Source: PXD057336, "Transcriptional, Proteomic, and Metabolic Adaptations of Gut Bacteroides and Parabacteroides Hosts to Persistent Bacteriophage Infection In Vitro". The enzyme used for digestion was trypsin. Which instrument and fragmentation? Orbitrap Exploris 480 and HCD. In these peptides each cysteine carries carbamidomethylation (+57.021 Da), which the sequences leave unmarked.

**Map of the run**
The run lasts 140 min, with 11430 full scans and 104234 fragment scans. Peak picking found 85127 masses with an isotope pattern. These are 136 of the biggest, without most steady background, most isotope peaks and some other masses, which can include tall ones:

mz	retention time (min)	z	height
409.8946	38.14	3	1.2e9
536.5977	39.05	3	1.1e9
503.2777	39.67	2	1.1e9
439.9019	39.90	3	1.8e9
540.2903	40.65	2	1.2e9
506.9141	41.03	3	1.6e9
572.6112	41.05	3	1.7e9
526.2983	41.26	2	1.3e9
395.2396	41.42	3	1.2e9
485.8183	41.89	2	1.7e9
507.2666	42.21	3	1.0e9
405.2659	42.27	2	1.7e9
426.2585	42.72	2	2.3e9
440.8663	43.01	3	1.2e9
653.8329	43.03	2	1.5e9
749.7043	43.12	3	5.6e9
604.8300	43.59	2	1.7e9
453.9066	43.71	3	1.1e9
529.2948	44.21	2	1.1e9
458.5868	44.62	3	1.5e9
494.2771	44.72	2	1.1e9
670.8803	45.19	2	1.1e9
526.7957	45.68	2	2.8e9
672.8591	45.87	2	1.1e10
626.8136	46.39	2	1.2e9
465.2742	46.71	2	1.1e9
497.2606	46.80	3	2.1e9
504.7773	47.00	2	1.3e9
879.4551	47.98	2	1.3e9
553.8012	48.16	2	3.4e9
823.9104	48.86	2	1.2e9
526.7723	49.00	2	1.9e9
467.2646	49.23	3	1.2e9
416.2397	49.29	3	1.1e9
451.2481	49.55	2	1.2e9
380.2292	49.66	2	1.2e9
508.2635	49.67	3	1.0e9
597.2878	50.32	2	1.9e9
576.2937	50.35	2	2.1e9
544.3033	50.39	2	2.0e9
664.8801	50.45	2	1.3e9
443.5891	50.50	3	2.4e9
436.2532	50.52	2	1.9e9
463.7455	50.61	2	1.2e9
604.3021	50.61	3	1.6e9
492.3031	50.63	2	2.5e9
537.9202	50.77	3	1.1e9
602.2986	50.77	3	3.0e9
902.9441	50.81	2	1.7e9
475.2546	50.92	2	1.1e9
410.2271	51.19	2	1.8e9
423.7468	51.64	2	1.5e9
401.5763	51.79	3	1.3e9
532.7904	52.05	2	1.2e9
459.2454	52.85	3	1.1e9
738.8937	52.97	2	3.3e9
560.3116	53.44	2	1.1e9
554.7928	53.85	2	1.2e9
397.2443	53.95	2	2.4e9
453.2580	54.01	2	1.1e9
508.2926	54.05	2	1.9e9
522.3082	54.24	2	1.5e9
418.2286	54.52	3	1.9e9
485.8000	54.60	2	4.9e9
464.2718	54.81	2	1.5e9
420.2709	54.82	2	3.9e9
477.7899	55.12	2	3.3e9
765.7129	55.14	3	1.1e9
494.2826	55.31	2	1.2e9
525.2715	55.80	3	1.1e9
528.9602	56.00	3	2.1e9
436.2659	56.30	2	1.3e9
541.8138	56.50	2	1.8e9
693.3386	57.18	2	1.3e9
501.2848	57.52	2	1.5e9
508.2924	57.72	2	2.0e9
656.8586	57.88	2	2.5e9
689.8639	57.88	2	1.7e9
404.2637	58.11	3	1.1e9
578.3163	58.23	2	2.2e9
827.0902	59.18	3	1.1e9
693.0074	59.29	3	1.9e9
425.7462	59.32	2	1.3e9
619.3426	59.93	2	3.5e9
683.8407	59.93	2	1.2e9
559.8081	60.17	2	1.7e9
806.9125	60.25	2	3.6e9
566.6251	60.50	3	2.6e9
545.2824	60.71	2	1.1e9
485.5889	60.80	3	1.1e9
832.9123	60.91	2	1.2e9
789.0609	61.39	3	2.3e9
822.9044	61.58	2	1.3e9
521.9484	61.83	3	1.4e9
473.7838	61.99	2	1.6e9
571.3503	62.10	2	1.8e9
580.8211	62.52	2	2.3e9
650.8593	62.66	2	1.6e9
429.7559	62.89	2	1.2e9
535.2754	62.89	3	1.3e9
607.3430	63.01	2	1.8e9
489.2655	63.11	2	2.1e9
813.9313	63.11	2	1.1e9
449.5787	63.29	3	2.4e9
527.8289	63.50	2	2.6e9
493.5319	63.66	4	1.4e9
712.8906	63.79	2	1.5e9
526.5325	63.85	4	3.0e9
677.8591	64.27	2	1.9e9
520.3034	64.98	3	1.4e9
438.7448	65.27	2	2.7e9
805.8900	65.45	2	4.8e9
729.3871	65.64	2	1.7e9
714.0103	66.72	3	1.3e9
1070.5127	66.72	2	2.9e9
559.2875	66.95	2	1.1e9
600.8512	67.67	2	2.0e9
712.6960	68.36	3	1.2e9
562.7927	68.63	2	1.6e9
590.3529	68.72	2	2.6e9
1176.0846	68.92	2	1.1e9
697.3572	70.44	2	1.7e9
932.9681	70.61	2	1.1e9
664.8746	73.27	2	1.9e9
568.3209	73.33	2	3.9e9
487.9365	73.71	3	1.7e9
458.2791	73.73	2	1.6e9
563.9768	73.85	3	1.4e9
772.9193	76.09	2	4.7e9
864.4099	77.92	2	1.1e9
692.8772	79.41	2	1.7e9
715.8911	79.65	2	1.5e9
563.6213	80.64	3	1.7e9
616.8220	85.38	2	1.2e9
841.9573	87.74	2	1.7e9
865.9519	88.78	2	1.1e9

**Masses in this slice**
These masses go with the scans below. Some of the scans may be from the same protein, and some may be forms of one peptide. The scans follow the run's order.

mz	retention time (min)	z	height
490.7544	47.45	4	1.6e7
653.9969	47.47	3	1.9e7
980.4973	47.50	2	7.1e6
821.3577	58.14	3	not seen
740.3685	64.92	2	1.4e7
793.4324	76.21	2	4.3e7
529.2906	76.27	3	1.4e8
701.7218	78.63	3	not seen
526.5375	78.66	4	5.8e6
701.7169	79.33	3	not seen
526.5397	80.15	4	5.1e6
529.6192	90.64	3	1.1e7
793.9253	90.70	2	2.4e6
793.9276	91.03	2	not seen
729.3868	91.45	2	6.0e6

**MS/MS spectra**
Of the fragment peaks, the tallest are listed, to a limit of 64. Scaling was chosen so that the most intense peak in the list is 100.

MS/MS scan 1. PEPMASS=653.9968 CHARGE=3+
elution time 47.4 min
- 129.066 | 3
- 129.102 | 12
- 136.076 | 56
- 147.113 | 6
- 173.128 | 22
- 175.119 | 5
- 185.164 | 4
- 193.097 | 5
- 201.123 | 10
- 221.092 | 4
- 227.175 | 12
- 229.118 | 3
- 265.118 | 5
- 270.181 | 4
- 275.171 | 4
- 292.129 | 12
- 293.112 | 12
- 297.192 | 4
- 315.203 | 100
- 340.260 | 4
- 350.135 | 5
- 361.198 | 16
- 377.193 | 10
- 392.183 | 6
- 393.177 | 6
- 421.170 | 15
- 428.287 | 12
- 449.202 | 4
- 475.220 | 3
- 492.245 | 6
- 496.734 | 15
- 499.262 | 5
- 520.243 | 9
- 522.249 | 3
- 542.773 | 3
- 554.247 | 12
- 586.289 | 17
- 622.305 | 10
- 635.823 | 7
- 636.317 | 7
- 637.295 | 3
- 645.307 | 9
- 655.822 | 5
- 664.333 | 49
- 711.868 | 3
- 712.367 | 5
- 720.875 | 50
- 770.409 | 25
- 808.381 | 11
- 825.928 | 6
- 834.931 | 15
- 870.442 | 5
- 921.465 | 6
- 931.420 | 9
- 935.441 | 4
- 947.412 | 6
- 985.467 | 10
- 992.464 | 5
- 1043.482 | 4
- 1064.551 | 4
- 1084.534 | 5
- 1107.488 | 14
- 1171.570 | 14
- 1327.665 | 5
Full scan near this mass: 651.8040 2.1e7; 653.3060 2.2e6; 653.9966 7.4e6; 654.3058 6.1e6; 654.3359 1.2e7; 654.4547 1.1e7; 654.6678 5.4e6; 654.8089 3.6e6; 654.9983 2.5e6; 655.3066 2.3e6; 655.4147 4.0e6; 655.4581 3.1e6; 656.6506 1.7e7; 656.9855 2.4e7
Peptide call: AGYEVIGVSVDNEKSHQK
Probability correct: 99%
Protein: thioredoxin-dependent peroxiredoxin (DWX27_03315, A0A412PG88, Bacteroides intestinalis)
Annotation: 129.066 is b2 | 129.102 is y1-H2O | 136.076 is imm(Y) | 147.113 is y1 | 193.097 is int GY-CO | 201.123 is int EV-CO | 221.092 is int GY | 229.118 is int EV | 265.118 is int YE-CO | 270.181 is int VIG | 275.171 is y2 | 292.129 is b3 | 293.112 is int YE | 350.135 is int GYE | 392.183 is int YEV | 393.177 is a4 | 421.170 is b4 | 449.202 is int GYEV | 492.245 is a5 | 499.262 is y4 | 520.243 is b5 | 542.773 is y9(2+) | 586.289 is y10(2+) | 635.823 is y11(2+) | 655.822 is y12-NH3(2+) | 664.333 is y12(2+) | 711.868 is y13-H2O(2+) | 712.367 is y13-NH3(2+) | 720.875 is y13(2+) | 770.409 is y14(2+) | 825.928 is y15-H2O(2+) | 834.931 is y15(2+) | 870.442 is y7 | 985.467 is y8 | 1084.534 is y9 | 1171.570 is y10 | 1327.665 is y12

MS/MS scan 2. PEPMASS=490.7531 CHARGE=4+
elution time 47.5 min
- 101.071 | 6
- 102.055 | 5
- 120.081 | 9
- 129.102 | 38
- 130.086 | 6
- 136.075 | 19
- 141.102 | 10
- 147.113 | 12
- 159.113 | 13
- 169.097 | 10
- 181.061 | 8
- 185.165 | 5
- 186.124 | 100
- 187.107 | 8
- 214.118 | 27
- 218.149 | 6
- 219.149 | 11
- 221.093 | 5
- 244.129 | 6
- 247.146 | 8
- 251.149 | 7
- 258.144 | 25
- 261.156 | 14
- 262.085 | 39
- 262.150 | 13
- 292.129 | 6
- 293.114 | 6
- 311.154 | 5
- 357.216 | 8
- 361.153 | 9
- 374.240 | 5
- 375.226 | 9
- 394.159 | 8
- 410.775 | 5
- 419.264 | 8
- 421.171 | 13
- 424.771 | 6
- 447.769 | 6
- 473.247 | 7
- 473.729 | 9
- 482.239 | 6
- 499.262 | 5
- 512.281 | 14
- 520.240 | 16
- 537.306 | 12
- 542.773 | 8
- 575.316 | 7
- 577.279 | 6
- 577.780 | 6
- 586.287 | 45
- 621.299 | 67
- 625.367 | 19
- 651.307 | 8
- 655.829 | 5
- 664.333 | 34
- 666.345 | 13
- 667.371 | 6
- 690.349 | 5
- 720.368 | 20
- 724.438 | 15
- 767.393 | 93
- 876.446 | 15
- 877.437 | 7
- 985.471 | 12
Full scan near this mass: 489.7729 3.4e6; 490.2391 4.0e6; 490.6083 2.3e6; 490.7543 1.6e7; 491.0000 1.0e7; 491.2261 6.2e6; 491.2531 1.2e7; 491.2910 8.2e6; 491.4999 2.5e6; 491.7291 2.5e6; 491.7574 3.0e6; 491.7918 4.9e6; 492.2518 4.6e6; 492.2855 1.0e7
The same neutral mass as scan 1, at another charge and at about the same time. The peaks in common include that scan's b4, b5, y1, y4, y8, y9(2+), y10(2+) and y12(2+).
Peptide call: AGYEVIGVSVDNEKSHQK
Probability correct: 90%
Protein: thioredoxin-dependent peroxiredoxin (DWX27_03315, A0A412PG88, Bacteroides intestinalis)
Annotation: 101.071 is a2 | 102.055 is imm(E) | 129.102 is y1-H2O | 130.086 is y1-NH3 | 136.075 is imm(Y) | 147.113 is y1 | 244.129 is int GVS | 258.144 is y2-NH3 | 292.129 is b3 | 357.216 is int IGVS | 421.171 is b4 | 482.239 is y4-NH3 | 499.262 is y4 | 520.240 is b5 | 542.773 is y9(2+) | 577.279 is y10-H2O(2+) | 577.780 is y10-NH3(2+) | 586.287 is y10(2+) | 664.333 is y12(2+) | 690.349 is b7 | 876.446 is b9 | 985.471 is y8
Further peaks fit a co-eluting peptide: NVTEYLNK/2 at m/z 490.76, with 214.118 is b2 | 261.156 is y2 | 374.240 is y3 | 537.306 is y4 | 666.345 is y5 | 767.393 is y6

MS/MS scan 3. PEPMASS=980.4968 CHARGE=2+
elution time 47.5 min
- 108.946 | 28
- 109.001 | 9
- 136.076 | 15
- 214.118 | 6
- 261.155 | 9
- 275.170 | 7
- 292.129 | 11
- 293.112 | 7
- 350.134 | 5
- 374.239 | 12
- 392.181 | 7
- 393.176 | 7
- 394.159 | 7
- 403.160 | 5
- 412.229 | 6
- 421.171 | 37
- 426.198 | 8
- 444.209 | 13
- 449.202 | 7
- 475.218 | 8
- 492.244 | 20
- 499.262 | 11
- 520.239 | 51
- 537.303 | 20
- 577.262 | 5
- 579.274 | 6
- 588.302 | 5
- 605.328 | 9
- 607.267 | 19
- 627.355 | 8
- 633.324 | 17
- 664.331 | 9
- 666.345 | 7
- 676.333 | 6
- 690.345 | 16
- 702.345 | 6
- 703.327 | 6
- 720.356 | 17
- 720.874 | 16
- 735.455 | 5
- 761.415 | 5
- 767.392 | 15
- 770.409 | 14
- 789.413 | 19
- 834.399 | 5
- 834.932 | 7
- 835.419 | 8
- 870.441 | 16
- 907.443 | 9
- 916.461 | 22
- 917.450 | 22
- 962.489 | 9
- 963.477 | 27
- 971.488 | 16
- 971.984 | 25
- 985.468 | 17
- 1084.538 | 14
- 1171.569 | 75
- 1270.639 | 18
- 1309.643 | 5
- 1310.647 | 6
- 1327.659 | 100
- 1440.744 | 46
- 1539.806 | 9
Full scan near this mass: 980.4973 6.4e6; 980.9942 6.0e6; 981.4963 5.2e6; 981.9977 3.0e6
Same neutral mass as scan 2, in a different charge state and at about the same time. Recurring here: that scan's b3, b4, b5, b7, y4, y8 and y12(2+).
Peptide call: AGYEVIGVSVDNEKSHQK
Probability correct: 99%
Protein: thioredoxin-dependent peroxiredoxin (DWX27_03315, A0A412PG88, Bacteroides intestinalis)
Annotation: 136.076 is imm(Y) | 275.170 is y2 | 292.129 is b3 | 293.112 is int YE | 350.134 is int GYE | 392.181 is int YEV | 393.176 is a4 | 403.160 is b4-H2O | 412.229 is y3 | 421.171 is b4 | 449.202 is int GYEV | 492.244 is a5 | 499.262 is y4 | 520.239 is b5 | 605.328 is a6 | 627.355 is y5 | 633.324 is b6 | 664.331 is y12(2+) | 690.345 is b7 | 720.874 is y13(2+) | 761.415 is a8 | 770.409 is y14(2+) | 789.413 is b8 | 834.399 is b16-H2O(2+) | 834.932 is y15(2+) | 870.441 is y7 | 907.443 is b17(2+) | 916.461 is y16(2+) | 971.488 is precursor-H2O(2+) | 971.984 is precursor-NH3(2+) | 985.468 is y8 | 1084.538 is y9 | 1171.569 is y10 | 1270.639 is y11 | 1309.643 is y12-H2O | 1310.647 is y12-H2O M+1 | 1327.659 is y12 | 1440.744 is y13 | 1539.806 is y14

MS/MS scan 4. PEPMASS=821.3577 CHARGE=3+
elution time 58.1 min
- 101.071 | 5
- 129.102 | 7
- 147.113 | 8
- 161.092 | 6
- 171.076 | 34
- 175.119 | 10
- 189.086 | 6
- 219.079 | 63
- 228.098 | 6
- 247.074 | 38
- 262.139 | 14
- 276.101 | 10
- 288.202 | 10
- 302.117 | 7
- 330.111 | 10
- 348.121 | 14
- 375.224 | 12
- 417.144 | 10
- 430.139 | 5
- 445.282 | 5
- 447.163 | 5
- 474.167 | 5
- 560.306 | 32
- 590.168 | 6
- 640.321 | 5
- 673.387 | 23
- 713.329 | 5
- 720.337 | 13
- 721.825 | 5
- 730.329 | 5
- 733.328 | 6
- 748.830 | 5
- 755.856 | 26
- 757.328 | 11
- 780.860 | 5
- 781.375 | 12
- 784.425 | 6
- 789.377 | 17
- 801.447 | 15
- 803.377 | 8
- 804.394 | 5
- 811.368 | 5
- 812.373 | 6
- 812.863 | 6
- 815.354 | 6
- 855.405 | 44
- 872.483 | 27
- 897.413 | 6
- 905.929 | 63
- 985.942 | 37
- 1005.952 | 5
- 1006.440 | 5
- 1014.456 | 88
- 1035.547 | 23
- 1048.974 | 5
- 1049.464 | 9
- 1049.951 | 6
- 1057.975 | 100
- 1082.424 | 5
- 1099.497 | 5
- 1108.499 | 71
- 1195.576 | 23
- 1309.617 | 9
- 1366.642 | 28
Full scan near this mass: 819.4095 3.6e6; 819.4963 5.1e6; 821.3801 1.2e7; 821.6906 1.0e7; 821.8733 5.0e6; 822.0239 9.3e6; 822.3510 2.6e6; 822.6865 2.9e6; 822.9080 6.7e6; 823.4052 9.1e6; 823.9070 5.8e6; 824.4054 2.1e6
Peptide call: DMTSGCTAQACNLRDNYSELR
Probability correct: 99%
Protein: thioredoxin-dependent peroxiredoxin (DWX27_03315, A0A412PG88, Bacteroides intestinalis)
Annotation: 101.071 is imm(Q) | 161.092 is int TS-CO | 171.076 is int TS-H2O | 175.119 is y1 | 189.086 is int TS | 219.079 is a2 | 247.074 is b2 | 288.202 is y2 | 330.111 is b3-H2O | 348.121 is b3 | 417.144 is b4-H2O | 474.167 is b5-H2O | 640.321 is y10(2+) | 720.337 is y11(2+) | 755.856 is y12(2+) | 781.375 is y6 | 811.368 is y13-NH3(2+) | 815.354 is precursor-H2O(3+) | 855.405 is y14(2+) | 897.413 is y15-NH3(2+) | 905.929 is y15(2+) | 985.942 is y16(2+) | 1005.952 is y17-NH3(2+) | 1014.456 is y17(2+) | 1048.974 is y18-H2O(2+) | 1049.464 is y18-NH3(2+) | 1057.975 is y18(2+) | 1099.497 is y19-H2O(2+) | 1108.499 is y19(2+)
Further peaks fit a co-eluting peptide: GAM[Oxidation]GNCYAQLGQLDK/2 at m/z 821.37, with 147.113 is y1 | 262.139 is y2 | 276.101 is b3 | 375.224 is y3 | 447.163 is b5 | 560.306 is y5 | 673.387 is y6 | 801.447 is y7 | 872.483 is y8 | 1035.547 is y9 | 1195.576 is y10 | 1309.617 is y11 | 1366.642 is y12

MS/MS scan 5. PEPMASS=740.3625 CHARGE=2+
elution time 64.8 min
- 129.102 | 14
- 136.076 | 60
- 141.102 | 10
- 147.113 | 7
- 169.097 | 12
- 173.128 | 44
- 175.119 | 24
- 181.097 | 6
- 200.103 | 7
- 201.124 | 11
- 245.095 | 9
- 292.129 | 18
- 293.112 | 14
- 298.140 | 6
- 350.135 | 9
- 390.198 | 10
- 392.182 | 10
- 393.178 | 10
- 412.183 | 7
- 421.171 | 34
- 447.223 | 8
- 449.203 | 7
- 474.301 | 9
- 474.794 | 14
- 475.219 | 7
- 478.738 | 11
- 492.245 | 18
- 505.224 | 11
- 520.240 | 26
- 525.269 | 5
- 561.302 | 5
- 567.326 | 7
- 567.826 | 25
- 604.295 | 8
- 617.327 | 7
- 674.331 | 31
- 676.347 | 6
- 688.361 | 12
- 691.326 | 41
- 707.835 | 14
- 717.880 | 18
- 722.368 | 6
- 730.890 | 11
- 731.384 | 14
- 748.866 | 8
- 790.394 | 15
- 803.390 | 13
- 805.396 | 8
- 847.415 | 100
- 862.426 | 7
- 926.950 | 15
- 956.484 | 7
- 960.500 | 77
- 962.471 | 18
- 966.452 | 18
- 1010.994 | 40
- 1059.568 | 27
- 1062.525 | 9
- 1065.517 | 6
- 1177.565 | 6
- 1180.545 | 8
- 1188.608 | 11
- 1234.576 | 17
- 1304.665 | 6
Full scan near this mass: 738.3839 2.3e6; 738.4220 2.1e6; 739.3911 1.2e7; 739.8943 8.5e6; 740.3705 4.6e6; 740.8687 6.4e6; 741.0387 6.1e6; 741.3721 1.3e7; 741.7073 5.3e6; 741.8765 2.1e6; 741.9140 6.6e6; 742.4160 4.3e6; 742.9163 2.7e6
Against scan 1, the neutral mass is about 480.26 Da lighter. The peaks in common include scan 1's b3, b4, b5 and y1. Shifted by that mass: that scan's y10 to 691.326 (y6 here), y12 to 847.415 (y8 here).
Peptide call: AGYEVIGVSVDNEK
Probability correct: 90%
Protein: thioredoxin-dependent peroxiredoxin (DWX27_03315, A0A412PG88, Bacteroides intestinalis)
Annotation: 129.102 is y1-H2O | 136.076 is imm(Y) | 147.113 is y1 | 292.129 is b3 | 293.112 is int YE | 350.135 is int GYE | 390.198 is y3 | 392.182 is int YEV | 393.178 is a4 | 421.171 is b4 | 449.203 is int GYEV | 492.245 is a5 | 505.224 is y4 | 520.240 is b5 | 604.295 is y5 | 676.347 is y12(2+) | 691.326 is y6 | 790.394 is y7 | 847.415 is y8 | 960.500 is y9 | 1059.568 is y10 | 1188.608 is y11

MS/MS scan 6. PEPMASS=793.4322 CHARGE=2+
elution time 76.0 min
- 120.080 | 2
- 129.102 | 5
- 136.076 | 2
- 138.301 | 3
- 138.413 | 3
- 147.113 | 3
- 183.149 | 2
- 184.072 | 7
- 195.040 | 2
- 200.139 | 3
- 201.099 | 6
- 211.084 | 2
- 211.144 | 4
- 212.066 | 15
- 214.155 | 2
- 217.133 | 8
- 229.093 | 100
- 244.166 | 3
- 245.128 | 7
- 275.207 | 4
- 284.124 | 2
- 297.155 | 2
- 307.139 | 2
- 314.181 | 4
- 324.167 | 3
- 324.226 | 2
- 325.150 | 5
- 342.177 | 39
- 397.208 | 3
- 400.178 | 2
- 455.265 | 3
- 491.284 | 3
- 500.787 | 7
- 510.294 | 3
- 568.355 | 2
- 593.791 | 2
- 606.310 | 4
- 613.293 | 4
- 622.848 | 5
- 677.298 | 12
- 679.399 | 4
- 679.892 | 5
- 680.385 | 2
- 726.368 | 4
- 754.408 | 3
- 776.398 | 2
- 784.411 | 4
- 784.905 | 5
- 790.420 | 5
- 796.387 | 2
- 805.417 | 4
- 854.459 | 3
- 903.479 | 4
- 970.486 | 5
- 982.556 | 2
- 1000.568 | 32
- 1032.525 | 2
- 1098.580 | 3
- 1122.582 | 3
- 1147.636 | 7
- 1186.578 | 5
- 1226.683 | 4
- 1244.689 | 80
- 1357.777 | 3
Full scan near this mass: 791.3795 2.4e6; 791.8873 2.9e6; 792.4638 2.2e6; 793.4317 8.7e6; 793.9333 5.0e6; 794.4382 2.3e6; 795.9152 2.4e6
Peptide call: NNLPFPLIADTDKK
Probability correct: 99%
Protein: thioredoxin-dependent peroxiredoxin (DWX27_03315, A0A412PG88, Bacteroides intestinalis)
Annotation: 120.080 is imm(F) | 129.102 is y1-H2O | 147.113 is y1 | 183.149 is int LP-CO | 201.099 is a2 | 211.084 is b2-H2O | 211.144 is int LP | 212.066 is b2-NH3 | 217.133 is int PF-CO | 229.093 is b2 | 245.128 is int PF | 275.207 is y2 | 314.181 is a3 | 324.167 is b3-H2O | 324.226 is int PLI | 325.150 is b3-NH3 | 342.177 is b3 | 455.265 is int LPFP | 491.284 is y4 | 500.787 is y9(2+) | 510.294 is int PLIAD | 606.310 is y5 | 622.848 is y11(2+) | 982.556 is y9-H2O | 1000.568 is y9 | 1147.636 is y10 | 1226.683 is y11-H2O | 1244.689 is y11 | 1357.777 is y12

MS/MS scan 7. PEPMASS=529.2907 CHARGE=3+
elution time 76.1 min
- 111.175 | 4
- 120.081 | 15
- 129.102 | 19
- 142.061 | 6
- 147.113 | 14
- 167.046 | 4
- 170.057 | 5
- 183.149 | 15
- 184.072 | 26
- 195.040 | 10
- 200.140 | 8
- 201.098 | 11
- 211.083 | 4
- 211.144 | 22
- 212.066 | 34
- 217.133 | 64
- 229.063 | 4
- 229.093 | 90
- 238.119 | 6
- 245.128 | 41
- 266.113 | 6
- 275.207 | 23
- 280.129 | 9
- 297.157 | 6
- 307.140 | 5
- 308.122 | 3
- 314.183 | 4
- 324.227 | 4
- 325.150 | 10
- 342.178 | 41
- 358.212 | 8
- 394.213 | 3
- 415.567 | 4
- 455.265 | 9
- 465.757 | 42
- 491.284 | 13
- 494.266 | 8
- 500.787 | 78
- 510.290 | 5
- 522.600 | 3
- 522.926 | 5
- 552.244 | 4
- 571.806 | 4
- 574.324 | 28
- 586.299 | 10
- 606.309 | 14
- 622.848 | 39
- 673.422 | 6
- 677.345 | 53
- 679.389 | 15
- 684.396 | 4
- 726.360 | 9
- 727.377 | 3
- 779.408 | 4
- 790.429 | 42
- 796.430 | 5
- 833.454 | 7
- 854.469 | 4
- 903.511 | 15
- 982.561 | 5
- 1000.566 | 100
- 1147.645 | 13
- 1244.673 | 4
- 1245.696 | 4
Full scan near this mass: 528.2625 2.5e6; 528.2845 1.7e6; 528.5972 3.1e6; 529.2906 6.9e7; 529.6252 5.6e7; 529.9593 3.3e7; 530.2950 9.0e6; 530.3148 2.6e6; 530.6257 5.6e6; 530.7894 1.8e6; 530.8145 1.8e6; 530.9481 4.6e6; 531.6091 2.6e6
Same neutral mass as scan 6, in a different charge state and at about the same time. Recurring here: scan 6's y1, y2, y4, y5, y9, y9(2+), y10 and y11(2+).
Peptide call: NNLPFPLIADTDKK
Probability correct: 99%
Protein: thioredoxin-dependent peroxiredoxin (DWX27_03315, A0A412PG88, Bacteroides intestinalis)
Annotation: 120.081 is imm(F) | 129.102 is y1-H2O | 147.113 is y1 | 183.149 is int LP-CO | 201.098 is a2 | 211.083 is b2-H2O | 211.144 is int LP | 212.066 is b2-NH3 | 217.133 is int PF-CO | 229.093 is b2 | 245.128 is int PF | 275.207 is y2 | 314.183 is a3 | 324.227 is int PLI | 325.150 is b3-NH3 | 342.178 is b3 | 358.212 is int LPF | 415.567 is y11(3+) | 455.265 is int LPFP | 491.284 is y4 | 500.787 is y9(2+) | 510.290 is int PLIAD | 574.324 is y10(2+) | 586.299 is b5 | 606.309 is y5 | 622.848 is y11(2+) | 677.345 is y6 | 679.389 is y12(2+) | 779.408 is b7-NH3 | 790.429 is y7 | 796.430 is b7 | 903.511 is y8 | 982.561 is y9-H2O | 1000.566 is y9 | 1147.645 is y10

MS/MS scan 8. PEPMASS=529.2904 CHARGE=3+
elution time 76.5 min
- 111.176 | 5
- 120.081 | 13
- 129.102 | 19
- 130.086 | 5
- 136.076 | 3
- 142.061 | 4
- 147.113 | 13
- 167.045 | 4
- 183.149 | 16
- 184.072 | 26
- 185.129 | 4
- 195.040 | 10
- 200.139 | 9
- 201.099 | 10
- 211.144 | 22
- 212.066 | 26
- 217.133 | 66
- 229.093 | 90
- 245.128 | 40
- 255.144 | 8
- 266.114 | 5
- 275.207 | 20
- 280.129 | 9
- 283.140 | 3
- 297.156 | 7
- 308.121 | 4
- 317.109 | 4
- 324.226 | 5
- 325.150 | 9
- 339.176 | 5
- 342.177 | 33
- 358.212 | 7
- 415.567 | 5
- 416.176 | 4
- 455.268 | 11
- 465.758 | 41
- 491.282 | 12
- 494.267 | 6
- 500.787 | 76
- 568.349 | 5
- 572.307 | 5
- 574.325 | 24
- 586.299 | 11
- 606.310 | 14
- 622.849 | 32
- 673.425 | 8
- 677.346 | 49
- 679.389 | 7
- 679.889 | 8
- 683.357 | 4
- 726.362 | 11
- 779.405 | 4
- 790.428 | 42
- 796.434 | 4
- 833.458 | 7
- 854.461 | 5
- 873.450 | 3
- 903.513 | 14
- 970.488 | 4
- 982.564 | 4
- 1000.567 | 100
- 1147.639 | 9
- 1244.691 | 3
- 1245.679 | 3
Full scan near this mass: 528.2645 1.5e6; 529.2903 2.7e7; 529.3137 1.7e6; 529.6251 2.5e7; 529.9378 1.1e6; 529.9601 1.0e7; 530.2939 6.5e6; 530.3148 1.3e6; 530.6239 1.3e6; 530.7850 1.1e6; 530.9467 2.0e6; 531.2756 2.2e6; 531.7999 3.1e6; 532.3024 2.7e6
The same neutral mass as scan 6, at another charge and at about the same time. The peaks in common include scan 6's y2, y4, y5, y9, y9(2+), y10, y11 and y11(2+).
Peptide call: NNLPFPLIADTDKK
Probability correct: 99%
Protein: thioredoxin-dependent peroxiredoxin (DWX27_03315, A0A412PG88, Bacteroides intestinalis)
Annotation: 120.081 is imm(F) | 129.102 is y1-H2O | 130.086 is y1-NH3 | 147.113 is y1 | 183.149 is int LP-CO | 185.129 is int IA | 201.099 is a2 | 211.144 is int LP | 212.066 is b2-NH3 | 217.133 is int PF-CO | 229.093 is b2 | 245.128 is int PF | 275.207 is y2 | 324.226 is int PLI | 325.150 is b3-NH3 | 339.176 is y6(2+) | 342.177 is b3 | 358.212 is int LPF | 415.567 is y11(3+) | 455.268 is int LPFP | 491.282 is y4 | 500.787 is y9(2+) | 568.349 is int PFPLI | 574.325 is y10(2+) | 586.299 is b5 | 606.310 is y5 | 622.849 is y11(2+) | 677.346 is y6 | 679.389 is y12(2+) | 679.889 is y12(2+) M+1 | 683.357 is b6 | 779.405 is b7-NH3 | 790.428 is y7 | 796.434 is b7 | 903.513 is y8 | 982.564 is y9-H2O | 1000.567 is y9 | 1147.639 is y10 | 1244.691 is y11

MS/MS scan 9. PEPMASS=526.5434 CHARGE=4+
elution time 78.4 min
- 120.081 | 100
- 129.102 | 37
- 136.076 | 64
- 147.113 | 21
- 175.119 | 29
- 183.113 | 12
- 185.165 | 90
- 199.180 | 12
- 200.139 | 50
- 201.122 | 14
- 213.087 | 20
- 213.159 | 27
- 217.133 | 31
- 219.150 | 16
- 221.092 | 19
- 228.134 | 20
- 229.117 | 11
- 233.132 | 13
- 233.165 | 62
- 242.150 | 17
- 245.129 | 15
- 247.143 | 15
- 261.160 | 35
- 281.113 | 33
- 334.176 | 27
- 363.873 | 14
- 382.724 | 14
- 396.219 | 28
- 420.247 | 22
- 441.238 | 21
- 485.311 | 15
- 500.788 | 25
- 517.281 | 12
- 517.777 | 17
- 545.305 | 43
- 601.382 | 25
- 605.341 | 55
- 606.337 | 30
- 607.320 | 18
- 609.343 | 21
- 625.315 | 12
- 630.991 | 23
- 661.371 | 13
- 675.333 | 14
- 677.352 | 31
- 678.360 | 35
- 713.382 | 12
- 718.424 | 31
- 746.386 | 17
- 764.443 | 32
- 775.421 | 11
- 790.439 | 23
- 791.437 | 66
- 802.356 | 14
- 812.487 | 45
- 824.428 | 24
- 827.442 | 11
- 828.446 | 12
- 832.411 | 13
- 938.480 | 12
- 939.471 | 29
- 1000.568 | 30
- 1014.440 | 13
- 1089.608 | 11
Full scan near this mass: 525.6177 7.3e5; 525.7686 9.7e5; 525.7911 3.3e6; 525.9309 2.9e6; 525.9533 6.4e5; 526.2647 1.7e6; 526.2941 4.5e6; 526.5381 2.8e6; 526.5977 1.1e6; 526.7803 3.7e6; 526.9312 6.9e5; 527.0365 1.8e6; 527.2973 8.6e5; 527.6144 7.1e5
Compared with scan 7, the neutral mass is about 517.29 Da heavier. Recurring here: that scan's y1, y6, y7, y9 and y9(2+). Shifted by that mass: scan 7's b2 to 746.386 (b6 here).
Peptide call: FIEKNNLPFPLIADTDKK
Probability correct: 90%
Protein: thioredoxin-dependent peroxiredoxin (DWX27_03315, A0A412PG88, Bacteroides intestinalis)
Annotation: 120.081 is imm(F) | 129.102 is y1-H2O | 147.113 is y1 | 233.165 is a2 | 261.160 is b2 | 500.788 is y9(2+) | 677.352 is y6 | 746.386 is b6 | 790.439 is y7 | 1000.568 is y9

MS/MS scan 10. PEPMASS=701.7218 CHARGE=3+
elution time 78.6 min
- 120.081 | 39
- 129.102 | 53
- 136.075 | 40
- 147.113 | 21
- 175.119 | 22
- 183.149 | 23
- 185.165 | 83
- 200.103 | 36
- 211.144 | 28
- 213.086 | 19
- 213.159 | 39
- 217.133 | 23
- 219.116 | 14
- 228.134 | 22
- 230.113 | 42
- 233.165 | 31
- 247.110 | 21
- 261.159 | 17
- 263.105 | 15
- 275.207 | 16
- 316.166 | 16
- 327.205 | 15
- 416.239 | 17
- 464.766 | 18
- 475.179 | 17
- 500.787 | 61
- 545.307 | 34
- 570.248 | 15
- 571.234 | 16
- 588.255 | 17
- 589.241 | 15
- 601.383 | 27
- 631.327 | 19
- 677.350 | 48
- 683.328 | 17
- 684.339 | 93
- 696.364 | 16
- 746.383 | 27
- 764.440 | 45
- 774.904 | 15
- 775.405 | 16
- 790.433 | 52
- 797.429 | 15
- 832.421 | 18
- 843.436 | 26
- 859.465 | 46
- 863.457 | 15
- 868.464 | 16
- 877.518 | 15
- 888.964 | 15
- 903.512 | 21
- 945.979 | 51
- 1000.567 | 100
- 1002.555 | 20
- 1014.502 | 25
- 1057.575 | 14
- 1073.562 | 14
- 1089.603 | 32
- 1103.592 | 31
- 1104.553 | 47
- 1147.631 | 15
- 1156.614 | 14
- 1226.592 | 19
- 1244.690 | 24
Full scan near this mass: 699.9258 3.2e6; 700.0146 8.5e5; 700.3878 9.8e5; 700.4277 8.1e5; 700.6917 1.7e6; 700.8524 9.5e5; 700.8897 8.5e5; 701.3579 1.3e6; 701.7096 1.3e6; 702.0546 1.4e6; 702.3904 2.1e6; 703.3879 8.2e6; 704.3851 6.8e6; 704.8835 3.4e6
The same neutral mass as scan 9, at another charge and at about the same time. Shared peaks include scan 9's b2, b6, y1, y6, y7, y9 and y9(2+).
Peptide call: FIEKNNLPFPLIADTDKK
Probability correct: 99%
Protein: thioredoxin-dependent peroxiredoxin (DWX27_03315, A0A412PG88, Bacteroides intestinalis)
Annotation: 120.081 is imm(F) | 129.102 is y1-H2O | 147.113 is y1 | 233.165 is a2 | 261.159 is b2 | 275.207 is y2 | 500.787 is y9(2+) | 677.350 is y6 | 746.383 is b6 | 790.433 is y7 | 859.465 is b7 | 903.512 is y8 | 1000.567 is y9 | 1103.592 is b9 | 1147.631 is y10 | 1244.690 is y11
Further peaks fit a co-eluting peptide: VINLDKDSEPDIYNAIKR/3 at m/z 701.71, with 175.119 is y1 | 213.159 is b2 | 327.205 is b3 | 764.440 is y6 | 1089.603 is y9 | 1226.592 is b11

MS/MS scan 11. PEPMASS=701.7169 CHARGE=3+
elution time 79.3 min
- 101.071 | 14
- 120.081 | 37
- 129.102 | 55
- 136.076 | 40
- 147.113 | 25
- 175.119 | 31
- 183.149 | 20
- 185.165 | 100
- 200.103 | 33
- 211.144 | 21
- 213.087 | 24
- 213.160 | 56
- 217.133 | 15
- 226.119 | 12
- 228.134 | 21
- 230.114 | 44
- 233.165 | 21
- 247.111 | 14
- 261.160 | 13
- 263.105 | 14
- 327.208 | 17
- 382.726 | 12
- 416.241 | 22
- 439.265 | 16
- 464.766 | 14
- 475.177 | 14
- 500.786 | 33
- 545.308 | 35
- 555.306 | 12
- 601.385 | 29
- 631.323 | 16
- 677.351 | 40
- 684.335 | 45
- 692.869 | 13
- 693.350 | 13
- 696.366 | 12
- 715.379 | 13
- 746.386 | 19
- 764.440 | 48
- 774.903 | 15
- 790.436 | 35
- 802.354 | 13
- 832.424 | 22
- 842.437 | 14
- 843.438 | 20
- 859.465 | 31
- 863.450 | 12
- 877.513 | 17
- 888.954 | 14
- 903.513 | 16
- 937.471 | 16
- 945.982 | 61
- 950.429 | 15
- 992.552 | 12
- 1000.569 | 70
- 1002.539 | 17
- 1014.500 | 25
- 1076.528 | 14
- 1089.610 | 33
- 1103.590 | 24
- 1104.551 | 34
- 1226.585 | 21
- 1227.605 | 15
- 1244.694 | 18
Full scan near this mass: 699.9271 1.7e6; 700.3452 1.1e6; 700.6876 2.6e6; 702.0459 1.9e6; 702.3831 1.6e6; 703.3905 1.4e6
The same precursor as scan 10. Recurring here: that scan's b9, y1, y6, y7, y8, y9, y9(2+) and y11.
Peptide call: FIEKNNLPFPLIADTDKK
Probability correct: 90%
Protein: thioredoxin-dependent peroxiredoxin (DWX27_03315, A0A412PG88, Bacteroides intestinalis)
Annotation: 120.081 is imm(F) | 129.102 is y1-H2O | 147.113 is y1 | 233.165 is a2 | 261.160 is b2 | 500.786 is y9(2+) | 677.351 is y6 | 746.386 is b6 | 790.436 is y7 | 842.437 is b7-NH3 | 859.465 is b7 | 903.513 is y8 | 1000.569 is y9 | 1103.590 is b9 | 1244.694 is y11
Further peaks fit a co-eluting peptide: VINLDKDSEPDIYNAIKR/3 at m/z 701.71, with 175.119 is y1 | 213.160 is b2 | 764.440 is y6 | 992.552 is y8 | 1089.610 is y9 | 1226.585 is b11

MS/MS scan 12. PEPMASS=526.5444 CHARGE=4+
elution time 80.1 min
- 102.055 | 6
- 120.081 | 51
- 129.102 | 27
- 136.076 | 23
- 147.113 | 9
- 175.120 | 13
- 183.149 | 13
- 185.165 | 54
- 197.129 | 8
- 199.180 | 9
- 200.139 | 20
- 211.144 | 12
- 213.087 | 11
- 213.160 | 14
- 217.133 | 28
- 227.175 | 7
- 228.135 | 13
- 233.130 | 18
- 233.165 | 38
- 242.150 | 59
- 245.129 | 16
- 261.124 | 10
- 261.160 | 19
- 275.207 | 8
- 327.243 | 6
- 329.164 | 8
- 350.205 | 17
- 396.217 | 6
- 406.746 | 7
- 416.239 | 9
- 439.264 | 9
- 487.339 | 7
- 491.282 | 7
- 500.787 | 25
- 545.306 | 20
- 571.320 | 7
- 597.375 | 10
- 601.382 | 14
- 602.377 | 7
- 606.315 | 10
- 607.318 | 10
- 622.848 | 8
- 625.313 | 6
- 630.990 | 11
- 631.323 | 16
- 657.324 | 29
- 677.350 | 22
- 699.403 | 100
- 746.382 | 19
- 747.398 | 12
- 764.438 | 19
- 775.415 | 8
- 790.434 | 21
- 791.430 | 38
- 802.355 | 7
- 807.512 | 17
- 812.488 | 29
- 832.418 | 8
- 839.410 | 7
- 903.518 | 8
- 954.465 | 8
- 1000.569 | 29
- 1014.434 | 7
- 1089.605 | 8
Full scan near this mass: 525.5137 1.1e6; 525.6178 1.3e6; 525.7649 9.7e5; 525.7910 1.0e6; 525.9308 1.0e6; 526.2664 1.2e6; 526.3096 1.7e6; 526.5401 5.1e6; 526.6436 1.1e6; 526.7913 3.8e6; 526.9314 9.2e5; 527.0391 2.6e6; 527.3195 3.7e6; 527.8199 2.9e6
Same precursor as scan 9, but 2 min later. The peaks in common include that scan's b2, b6, y1, y6, y7, y9 and y9(2+).
Peptide call: FIEKNNLPFPLIADTDKK
Probability correct: 99%
Protein: thioredoxin-dependent peroxiredoxin (DWX27_03315, A0A412PG88, Bacteroides intestinalis)
Annotation: 102.055 is imm(E) | 120.081 is imm(F) | 129.102 is y1-H2O | 147.113 is y1 | 233.165 is a2 | 261.160 is b2 | 275.207 is y2 | 491.282 is y4 | 500.787 is y9(2+) | 606.315 is y5 | 622.848 is y11(2+) | 677.350 is y6 | 746.382 is b6 | 790.434 is y7 | 903.518 is y8 | 1000.569 is y9
Further peaks fit a co-eluting peptide: VINLDKDSEPDIYNAIKR/4 at m/z 526.53, with 175.120 is y1 | 213.160 is b2 | 487.339 is y4 | 601.382 is y5 | 764.438 is y6 | 1089.605 is y9

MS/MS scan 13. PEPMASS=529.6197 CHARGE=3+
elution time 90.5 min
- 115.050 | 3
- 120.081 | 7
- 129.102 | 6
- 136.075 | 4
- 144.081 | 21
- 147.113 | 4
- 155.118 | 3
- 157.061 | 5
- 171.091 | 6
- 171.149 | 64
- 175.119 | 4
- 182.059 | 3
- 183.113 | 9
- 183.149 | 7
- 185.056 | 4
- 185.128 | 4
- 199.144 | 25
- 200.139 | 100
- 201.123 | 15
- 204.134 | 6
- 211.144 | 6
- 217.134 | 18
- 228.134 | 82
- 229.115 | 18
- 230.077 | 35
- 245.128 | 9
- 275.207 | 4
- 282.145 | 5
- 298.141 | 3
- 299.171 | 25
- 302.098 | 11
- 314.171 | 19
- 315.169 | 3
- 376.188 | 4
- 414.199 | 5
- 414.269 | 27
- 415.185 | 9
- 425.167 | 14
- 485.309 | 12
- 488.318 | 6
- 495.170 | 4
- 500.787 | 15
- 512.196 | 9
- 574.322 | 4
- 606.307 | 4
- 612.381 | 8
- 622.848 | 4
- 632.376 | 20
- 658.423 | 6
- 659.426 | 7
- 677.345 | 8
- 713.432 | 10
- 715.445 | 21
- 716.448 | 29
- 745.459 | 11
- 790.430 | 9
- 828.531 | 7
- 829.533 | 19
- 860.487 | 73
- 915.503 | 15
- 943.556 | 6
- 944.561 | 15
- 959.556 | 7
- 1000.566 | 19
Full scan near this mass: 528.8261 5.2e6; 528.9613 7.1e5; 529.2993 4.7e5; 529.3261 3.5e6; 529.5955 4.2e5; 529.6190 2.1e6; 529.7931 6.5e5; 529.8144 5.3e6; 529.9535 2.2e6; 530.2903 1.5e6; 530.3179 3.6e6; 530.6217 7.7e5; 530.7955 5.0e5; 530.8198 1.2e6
Compared with scan 7, the neutral mass is about 0.99 Da heavier. Shared peaks include scan 7's y2, y5, y6, y7, y9, y9(2+), y10(2+) and y11(2+). Shifted by that mass: that scan's b2 to 230.077.
Peptide call: NN[Deamidated]LPFPLIADTDKK
Probability correct: 65%
Competing matches: N[Deamidated]NLPFPLIADTDKK, probability 25%
Positional isomers that this scan does not fully resolve.
Protein: thioredoxin-dependent peroxiredoxin (DWX27_03315, A0A412PG88, Bacteroides intestinalis)
Annotation for the leading candidate: 120.081 is imm(F) | 129.102 is y1-H2O | 147.113 is y1 | 230.077 is b2 | 275.207 is y2 | 315.169 is a3 | 500.787 is y9(2+) | 574.322 is y10(2+) | 606.307 is y5 | 622.848 is y11(2+) | 677.345 is y6 | 790.430 is y7 | 1000.566 is y9

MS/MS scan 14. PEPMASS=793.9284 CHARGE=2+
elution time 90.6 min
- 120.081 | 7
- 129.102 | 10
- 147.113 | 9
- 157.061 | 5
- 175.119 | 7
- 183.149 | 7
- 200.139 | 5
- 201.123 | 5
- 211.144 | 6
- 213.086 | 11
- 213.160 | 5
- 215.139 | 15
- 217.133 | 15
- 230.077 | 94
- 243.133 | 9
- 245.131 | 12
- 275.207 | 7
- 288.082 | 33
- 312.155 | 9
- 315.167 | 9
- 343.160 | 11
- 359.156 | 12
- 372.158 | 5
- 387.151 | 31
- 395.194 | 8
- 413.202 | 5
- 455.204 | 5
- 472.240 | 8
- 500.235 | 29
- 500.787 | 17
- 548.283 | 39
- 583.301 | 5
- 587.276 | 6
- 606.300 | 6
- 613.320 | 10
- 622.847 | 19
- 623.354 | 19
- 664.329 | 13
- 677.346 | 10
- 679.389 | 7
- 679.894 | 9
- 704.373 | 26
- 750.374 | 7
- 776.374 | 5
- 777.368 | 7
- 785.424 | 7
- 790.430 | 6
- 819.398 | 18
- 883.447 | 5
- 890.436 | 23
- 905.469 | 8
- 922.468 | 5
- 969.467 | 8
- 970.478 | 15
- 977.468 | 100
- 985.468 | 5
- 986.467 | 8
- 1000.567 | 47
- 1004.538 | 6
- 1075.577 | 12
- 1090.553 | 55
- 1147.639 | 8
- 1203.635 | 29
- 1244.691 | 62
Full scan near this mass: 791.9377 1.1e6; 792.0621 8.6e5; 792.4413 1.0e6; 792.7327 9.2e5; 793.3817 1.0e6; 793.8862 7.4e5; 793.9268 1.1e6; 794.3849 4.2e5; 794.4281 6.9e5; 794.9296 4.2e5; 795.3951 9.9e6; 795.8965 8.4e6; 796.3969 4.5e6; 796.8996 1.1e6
Against scan 7, this peptide measures about 0.99 Da heavier. Shared peaks include that scan's y2, y6, y7, y9, y9(2+), y10, y11(2+) and y12(2+). Shifted by that mass: that scan's b3 to 343.160.
Peptide call: NN[Deamidated]LPFPLIADTDKK
Probability correct: 60%
Competing matches: N[Deamidated]NLPFPLIADTDKK, probability 35%
Positional isomers that this scan does not fully resolve.
Protein: thioredoxin-dependent peroxiredoxin (DWX27_03315, A0A412PG88, Bacteroides intestinalis)
Annotation for the leading candidate: 120.081 is imm(F) | 129.102 is y1-H2O | 147.113 is y1 | 230.077 is b2 | 275.207 is y2 | 315.167 is a3 | 343.160 is b3 | 500.787 is y9(2+) | 587.276 is b5 | 622.847 is y11(2+) | 623.354 is y11(2+) M+1 | 677.346 is y6 | 679.389 is y12(2+) | 679.894 is y12(2+) M+1 | 790.430 is y7 | 1000.567 is y9 | 1147.639 is y10 | 1244.691 is y11

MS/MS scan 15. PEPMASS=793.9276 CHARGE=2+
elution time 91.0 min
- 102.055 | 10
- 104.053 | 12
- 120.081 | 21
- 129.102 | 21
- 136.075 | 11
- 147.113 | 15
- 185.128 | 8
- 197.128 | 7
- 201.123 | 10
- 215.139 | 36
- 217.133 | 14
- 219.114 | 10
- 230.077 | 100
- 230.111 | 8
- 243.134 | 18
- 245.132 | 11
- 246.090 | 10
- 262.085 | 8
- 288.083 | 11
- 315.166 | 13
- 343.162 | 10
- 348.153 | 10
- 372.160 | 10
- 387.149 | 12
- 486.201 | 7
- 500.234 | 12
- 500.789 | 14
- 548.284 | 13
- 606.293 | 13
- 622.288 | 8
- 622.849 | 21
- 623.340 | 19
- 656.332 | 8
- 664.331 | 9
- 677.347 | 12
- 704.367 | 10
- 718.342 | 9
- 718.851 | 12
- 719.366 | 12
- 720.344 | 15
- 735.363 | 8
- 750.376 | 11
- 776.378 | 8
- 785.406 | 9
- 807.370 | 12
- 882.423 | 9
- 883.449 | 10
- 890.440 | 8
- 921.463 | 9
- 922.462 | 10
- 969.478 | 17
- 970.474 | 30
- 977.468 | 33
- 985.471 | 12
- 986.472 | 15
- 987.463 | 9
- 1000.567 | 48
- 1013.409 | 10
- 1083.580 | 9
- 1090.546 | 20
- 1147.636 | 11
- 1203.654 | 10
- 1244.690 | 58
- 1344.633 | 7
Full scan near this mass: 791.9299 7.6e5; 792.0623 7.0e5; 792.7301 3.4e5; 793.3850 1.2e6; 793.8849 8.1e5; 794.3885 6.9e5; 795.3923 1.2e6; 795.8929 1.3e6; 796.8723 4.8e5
Peptide call: NN[Deamidated]LPFPLIADTDKK
Probability correct: 45%
Competing matches: N[Deamidated]NLPFPLIADTDKK, probability 40%
Positional isomers that this scan does not fully resolve.
Protein: thioredoxin-dependent peroxiredoxin (DWX27_03315, A0A412PG88, Bacteroides intestinalis)
Annotation for the leading candidate: 120.081 is imm(F) | 129.102 is y1-H2O | 147.113 is y1 | 230.077 is b2 | 315.166 is a3 | 343.162 is b3 | 500.789 is y9(2+) | 622.849 is y11(2+) | 677.347 is y6 | 785.406 is precursor-NH3(2+) | 1000.567 is y9 | 1147.636 is y10 | 1244.690 is y11

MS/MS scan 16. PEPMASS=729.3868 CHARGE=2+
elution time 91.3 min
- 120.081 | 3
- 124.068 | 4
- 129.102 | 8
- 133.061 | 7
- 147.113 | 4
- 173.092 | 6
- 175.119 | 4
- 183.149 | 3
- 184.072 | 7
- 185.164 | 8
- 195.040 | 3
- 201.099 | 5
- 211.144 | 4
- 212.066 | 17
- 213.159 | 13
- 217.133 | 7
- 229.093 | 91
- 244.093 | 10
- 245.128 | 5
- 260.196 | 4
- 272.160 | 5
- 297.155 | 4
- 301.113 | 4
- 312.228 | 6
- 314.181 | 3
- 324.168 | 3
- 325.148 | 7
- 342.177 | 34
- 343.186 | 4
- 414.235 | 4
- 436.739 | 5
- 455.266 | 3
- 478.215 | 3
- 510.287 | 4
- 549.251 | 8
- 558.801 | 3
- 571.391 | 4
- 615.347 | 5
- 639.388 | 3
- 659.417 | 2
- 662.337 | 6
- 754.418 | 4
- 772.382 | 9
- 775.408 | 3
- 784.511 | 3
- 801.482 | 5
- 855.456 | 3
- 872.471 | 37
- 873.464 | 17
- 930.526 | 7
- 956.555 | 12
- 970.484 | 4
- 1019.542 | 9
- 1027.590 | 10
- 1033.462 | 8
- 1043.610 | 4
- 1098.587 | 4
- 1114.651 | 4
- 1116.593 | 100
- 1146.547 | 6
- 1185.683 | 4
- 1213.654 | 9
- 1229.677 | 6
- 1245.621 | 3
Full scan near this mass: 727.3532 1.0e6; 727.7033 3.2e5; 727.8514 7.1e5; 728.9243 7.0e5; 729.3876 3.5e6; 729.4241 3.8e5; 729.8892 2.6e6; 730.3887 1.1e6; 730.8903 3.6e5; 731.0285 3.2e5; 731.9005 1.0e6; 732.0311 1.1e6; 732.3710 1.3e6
Compared with scan 8, the neutral mass is about 128.09 Da lighter. Shared peaks include that scan's b2, b3 and y1. Moved by the same mass, divided by the ion's charge: scan 8's y5 to 478.215 (y4 here), y6 to 549.251 (y5 here), y7 to 662.337 (y6 here), y9 to 872.471 (y8 here), y9(2+) to 436.739 (y8(2+) here).
Peptide call: NNLPFPLIADTDK
Probability correct: 99%
Protein: thioredoxin-dependent peroxiredoxin (DWX27_03315, A0A412PG88, Bacteroides intestinalis)
Annotation: 120.081 is imm(F) | 129.102 is y1-H2O | 147.113 is y1 | 183.149 is int LP-CO | 201.099 is a2 | 211.144 is int LP | 212.066 is b2-NH3 | 217.133 is int PF-CO | 229.093 is b2 | 245.128 is int PF | 314.181 is a3 | 324.168 is b3-H2O | 325.148 is b3-NH3 | 342.177 is b3 | 436.739 is y8(2+) | 455.266 is int LPFP | 478.215 is y4 | 549.251 is y5 | 558.801 is y10(2+) | 615.347 is y11(2+) | 639.388 is int PFPLIA | 662.337 is y6 | 872.471 is y8 | 1019.542 is y9 | 1098.587 is y10-H2O | 1116.593 is y10 | 1229.677 is y11
Further peaks fit a co-eluting peptide: TAVAAIEAAGGSVVKL/2 at m/z 728.92, with 173.092 is b2 | 260.196 is y2 | 272.160 is b3 | 414.235 is b5 | 801.482 is y9 | 855.456 is b10 | 930.526 is y10 | 1043.610 is y11 | 1114.651 is y12 | 1185.683 is y13

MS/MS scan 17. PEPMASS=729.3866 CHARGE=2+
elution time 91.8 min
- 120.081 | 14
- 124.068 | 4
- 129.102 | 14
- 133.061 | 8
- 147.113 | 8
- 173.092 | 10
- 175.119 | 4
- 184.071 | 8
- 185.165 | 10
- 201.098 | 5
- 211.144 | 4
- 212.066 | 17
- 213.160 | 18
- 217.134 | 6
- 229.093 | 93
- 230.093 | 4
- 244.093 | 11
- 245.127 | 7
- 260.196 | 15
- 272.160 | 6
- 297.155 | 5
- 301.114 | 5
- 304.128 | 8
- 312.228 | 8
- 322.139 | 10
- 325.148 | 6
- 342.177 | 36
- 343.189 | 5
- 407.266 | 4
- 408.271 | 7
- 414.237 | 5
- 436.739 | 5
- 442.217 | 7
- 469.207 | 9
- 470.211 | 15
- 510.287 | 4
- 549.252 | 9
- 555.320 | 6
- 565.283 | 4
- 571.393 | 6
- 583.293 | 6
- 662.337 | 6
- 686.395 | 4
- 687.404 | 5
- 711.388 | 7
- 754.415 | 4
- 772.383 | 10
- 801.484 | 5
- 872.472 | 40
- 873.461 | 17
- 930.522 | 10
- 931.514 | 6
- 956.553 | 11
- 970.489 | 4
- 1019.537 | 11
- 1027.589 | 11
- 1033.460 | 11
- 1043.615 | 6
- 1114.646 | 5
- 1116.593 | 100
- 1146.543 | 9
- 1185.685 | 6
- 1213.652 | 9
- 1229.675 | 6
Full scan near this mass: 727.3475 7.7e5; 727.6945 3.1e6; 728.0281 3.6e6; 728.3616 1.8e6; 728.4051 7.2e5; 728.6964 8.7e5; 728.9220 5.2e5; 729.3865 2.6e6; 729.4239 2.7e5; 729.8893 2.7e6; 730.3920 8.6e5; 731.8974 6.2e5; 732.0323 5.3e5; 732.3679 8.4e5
Same precursor as scan 16 and at about the same time. Shared peaks include that scan's y1, y5, y6, y8, y8(2+), y9, y10 and y11.
Peptide call: NNLPFPLIADTDK
Probability correct: 99%
Protein: thioredoxin-dependent peroxiredoxin (DWX27_03315, A0A412PG88, Bacteroides intestinalis)
Annotation: 120.081 is imm(F) | 129.102 is y1-H2O | 147.113 is y1 | 201.098 is a2 | 211.144 is int LP | 212.066 is b2-NH3 | 217.134 is int PF-CO | 229.093 is b2 | 245.127 is int PF | 325.148 is b3-NH3 | 342.177 is b3 | 436.739 is y8(2+) | 549.252 is y5 | 662.337 is y6 | 872.472 is y8 | 1019.537 is y9 | 1116.593 is y10 | 1229.675 is y11
Further peaks fit a co-eluting peptide: TAVAAIEAAGGSVVKL/2 at m/z 728.92, with 173.092 is b2 | 260.196 is y2 | 272.160 is b3 | 414.237 is b5 | 801.484 is y9 | 930.522 is y10 | 1043.615 is y11 | 1114.646 is y12 | 1185.685 is y13

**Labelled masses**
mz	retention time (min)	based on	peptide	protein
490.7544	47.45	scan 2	AGYEVIGVSVDNEKSHQK	thioredoxin-dependent peroxiredoxin (A0A412PG88)
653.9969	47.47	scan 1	AGYEVIGVSVDNEKSHQK	thioredoxin-dependent peroxiredoxin (A0A412PG88)
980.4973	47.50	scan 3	AGYEVIGVSVDNEKSHQK	thioredoxin-dependent peroxiredoxin (A0A412PG88)
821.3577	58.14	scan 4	DMTSGCTAQACNLRDNYSELR	thioredoxin-dependent peroxiredoxin (A0A412PG88)
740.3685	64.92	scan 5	AGYEVIGVSVDNEK	thioredoxin-dependent peroxiredoxin (A0A412PG88)
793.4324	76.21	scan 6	NNLPFPLIADTDKK	thioredoxin-dependent peroxiredoxin (A0A412PG88)
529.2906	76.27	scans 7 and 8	NNLPFPLIADTDKK	thioredoxin-dependent peroxiredoxin (A0A412PG88)
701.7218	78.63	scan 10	FIEKNNLPFPLIADTDKK	thioredoxin-dependent peroxiredoxin (A0A412PG88)
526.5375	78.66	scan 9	FIEKNNLPFPLIADTDKK	thioredoxin-dependent peroxiredoxin (A0A412PG88)
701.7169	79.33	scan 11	FIEKNNLPFPLIADTDKK	thioredoxin-dependent peroxiredoxin (A0A412PG88)
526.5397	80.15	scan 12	FIEKNNLPFPLIADTDKK	thioredoxin-dependent peroxiredoxin (A0A412PG88)
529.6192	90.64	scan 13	NN[Deamidated]LPFPLIADTDKK (site uncertain)	thioredoxin-dependent peroxiredoxin (A0A412PG88)
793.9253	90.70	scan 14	NN[Deamidated]LPFPLIADTDKK (site uncertain)	thioredoxin-dependent peroxiredoxin (A0A412PG88)
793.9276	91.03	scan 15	NN[Deamidated]LPFPLIADTDKK (site uncertain)	thioredoxin-dependent peroxiredoxin (A0A412PG88)
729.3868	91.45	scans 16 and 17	NNLPFPLIADTDK	thioredoxin-dependent peroxiredoxin (A0A412PG88)

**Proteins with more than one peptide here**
- Scans 1, 2, 3, 4, 5, 6, 7, 8, 9, 10, 11, 12, 13, 14, 15, 16 and 17: 6 peptides of thioredoxin-dependent peroxiredoxin (DWX27_03315, A0A412PG88, Bacteroides intestinalis). These scans cover residues 39-59 and 61-96 of its 149 residues.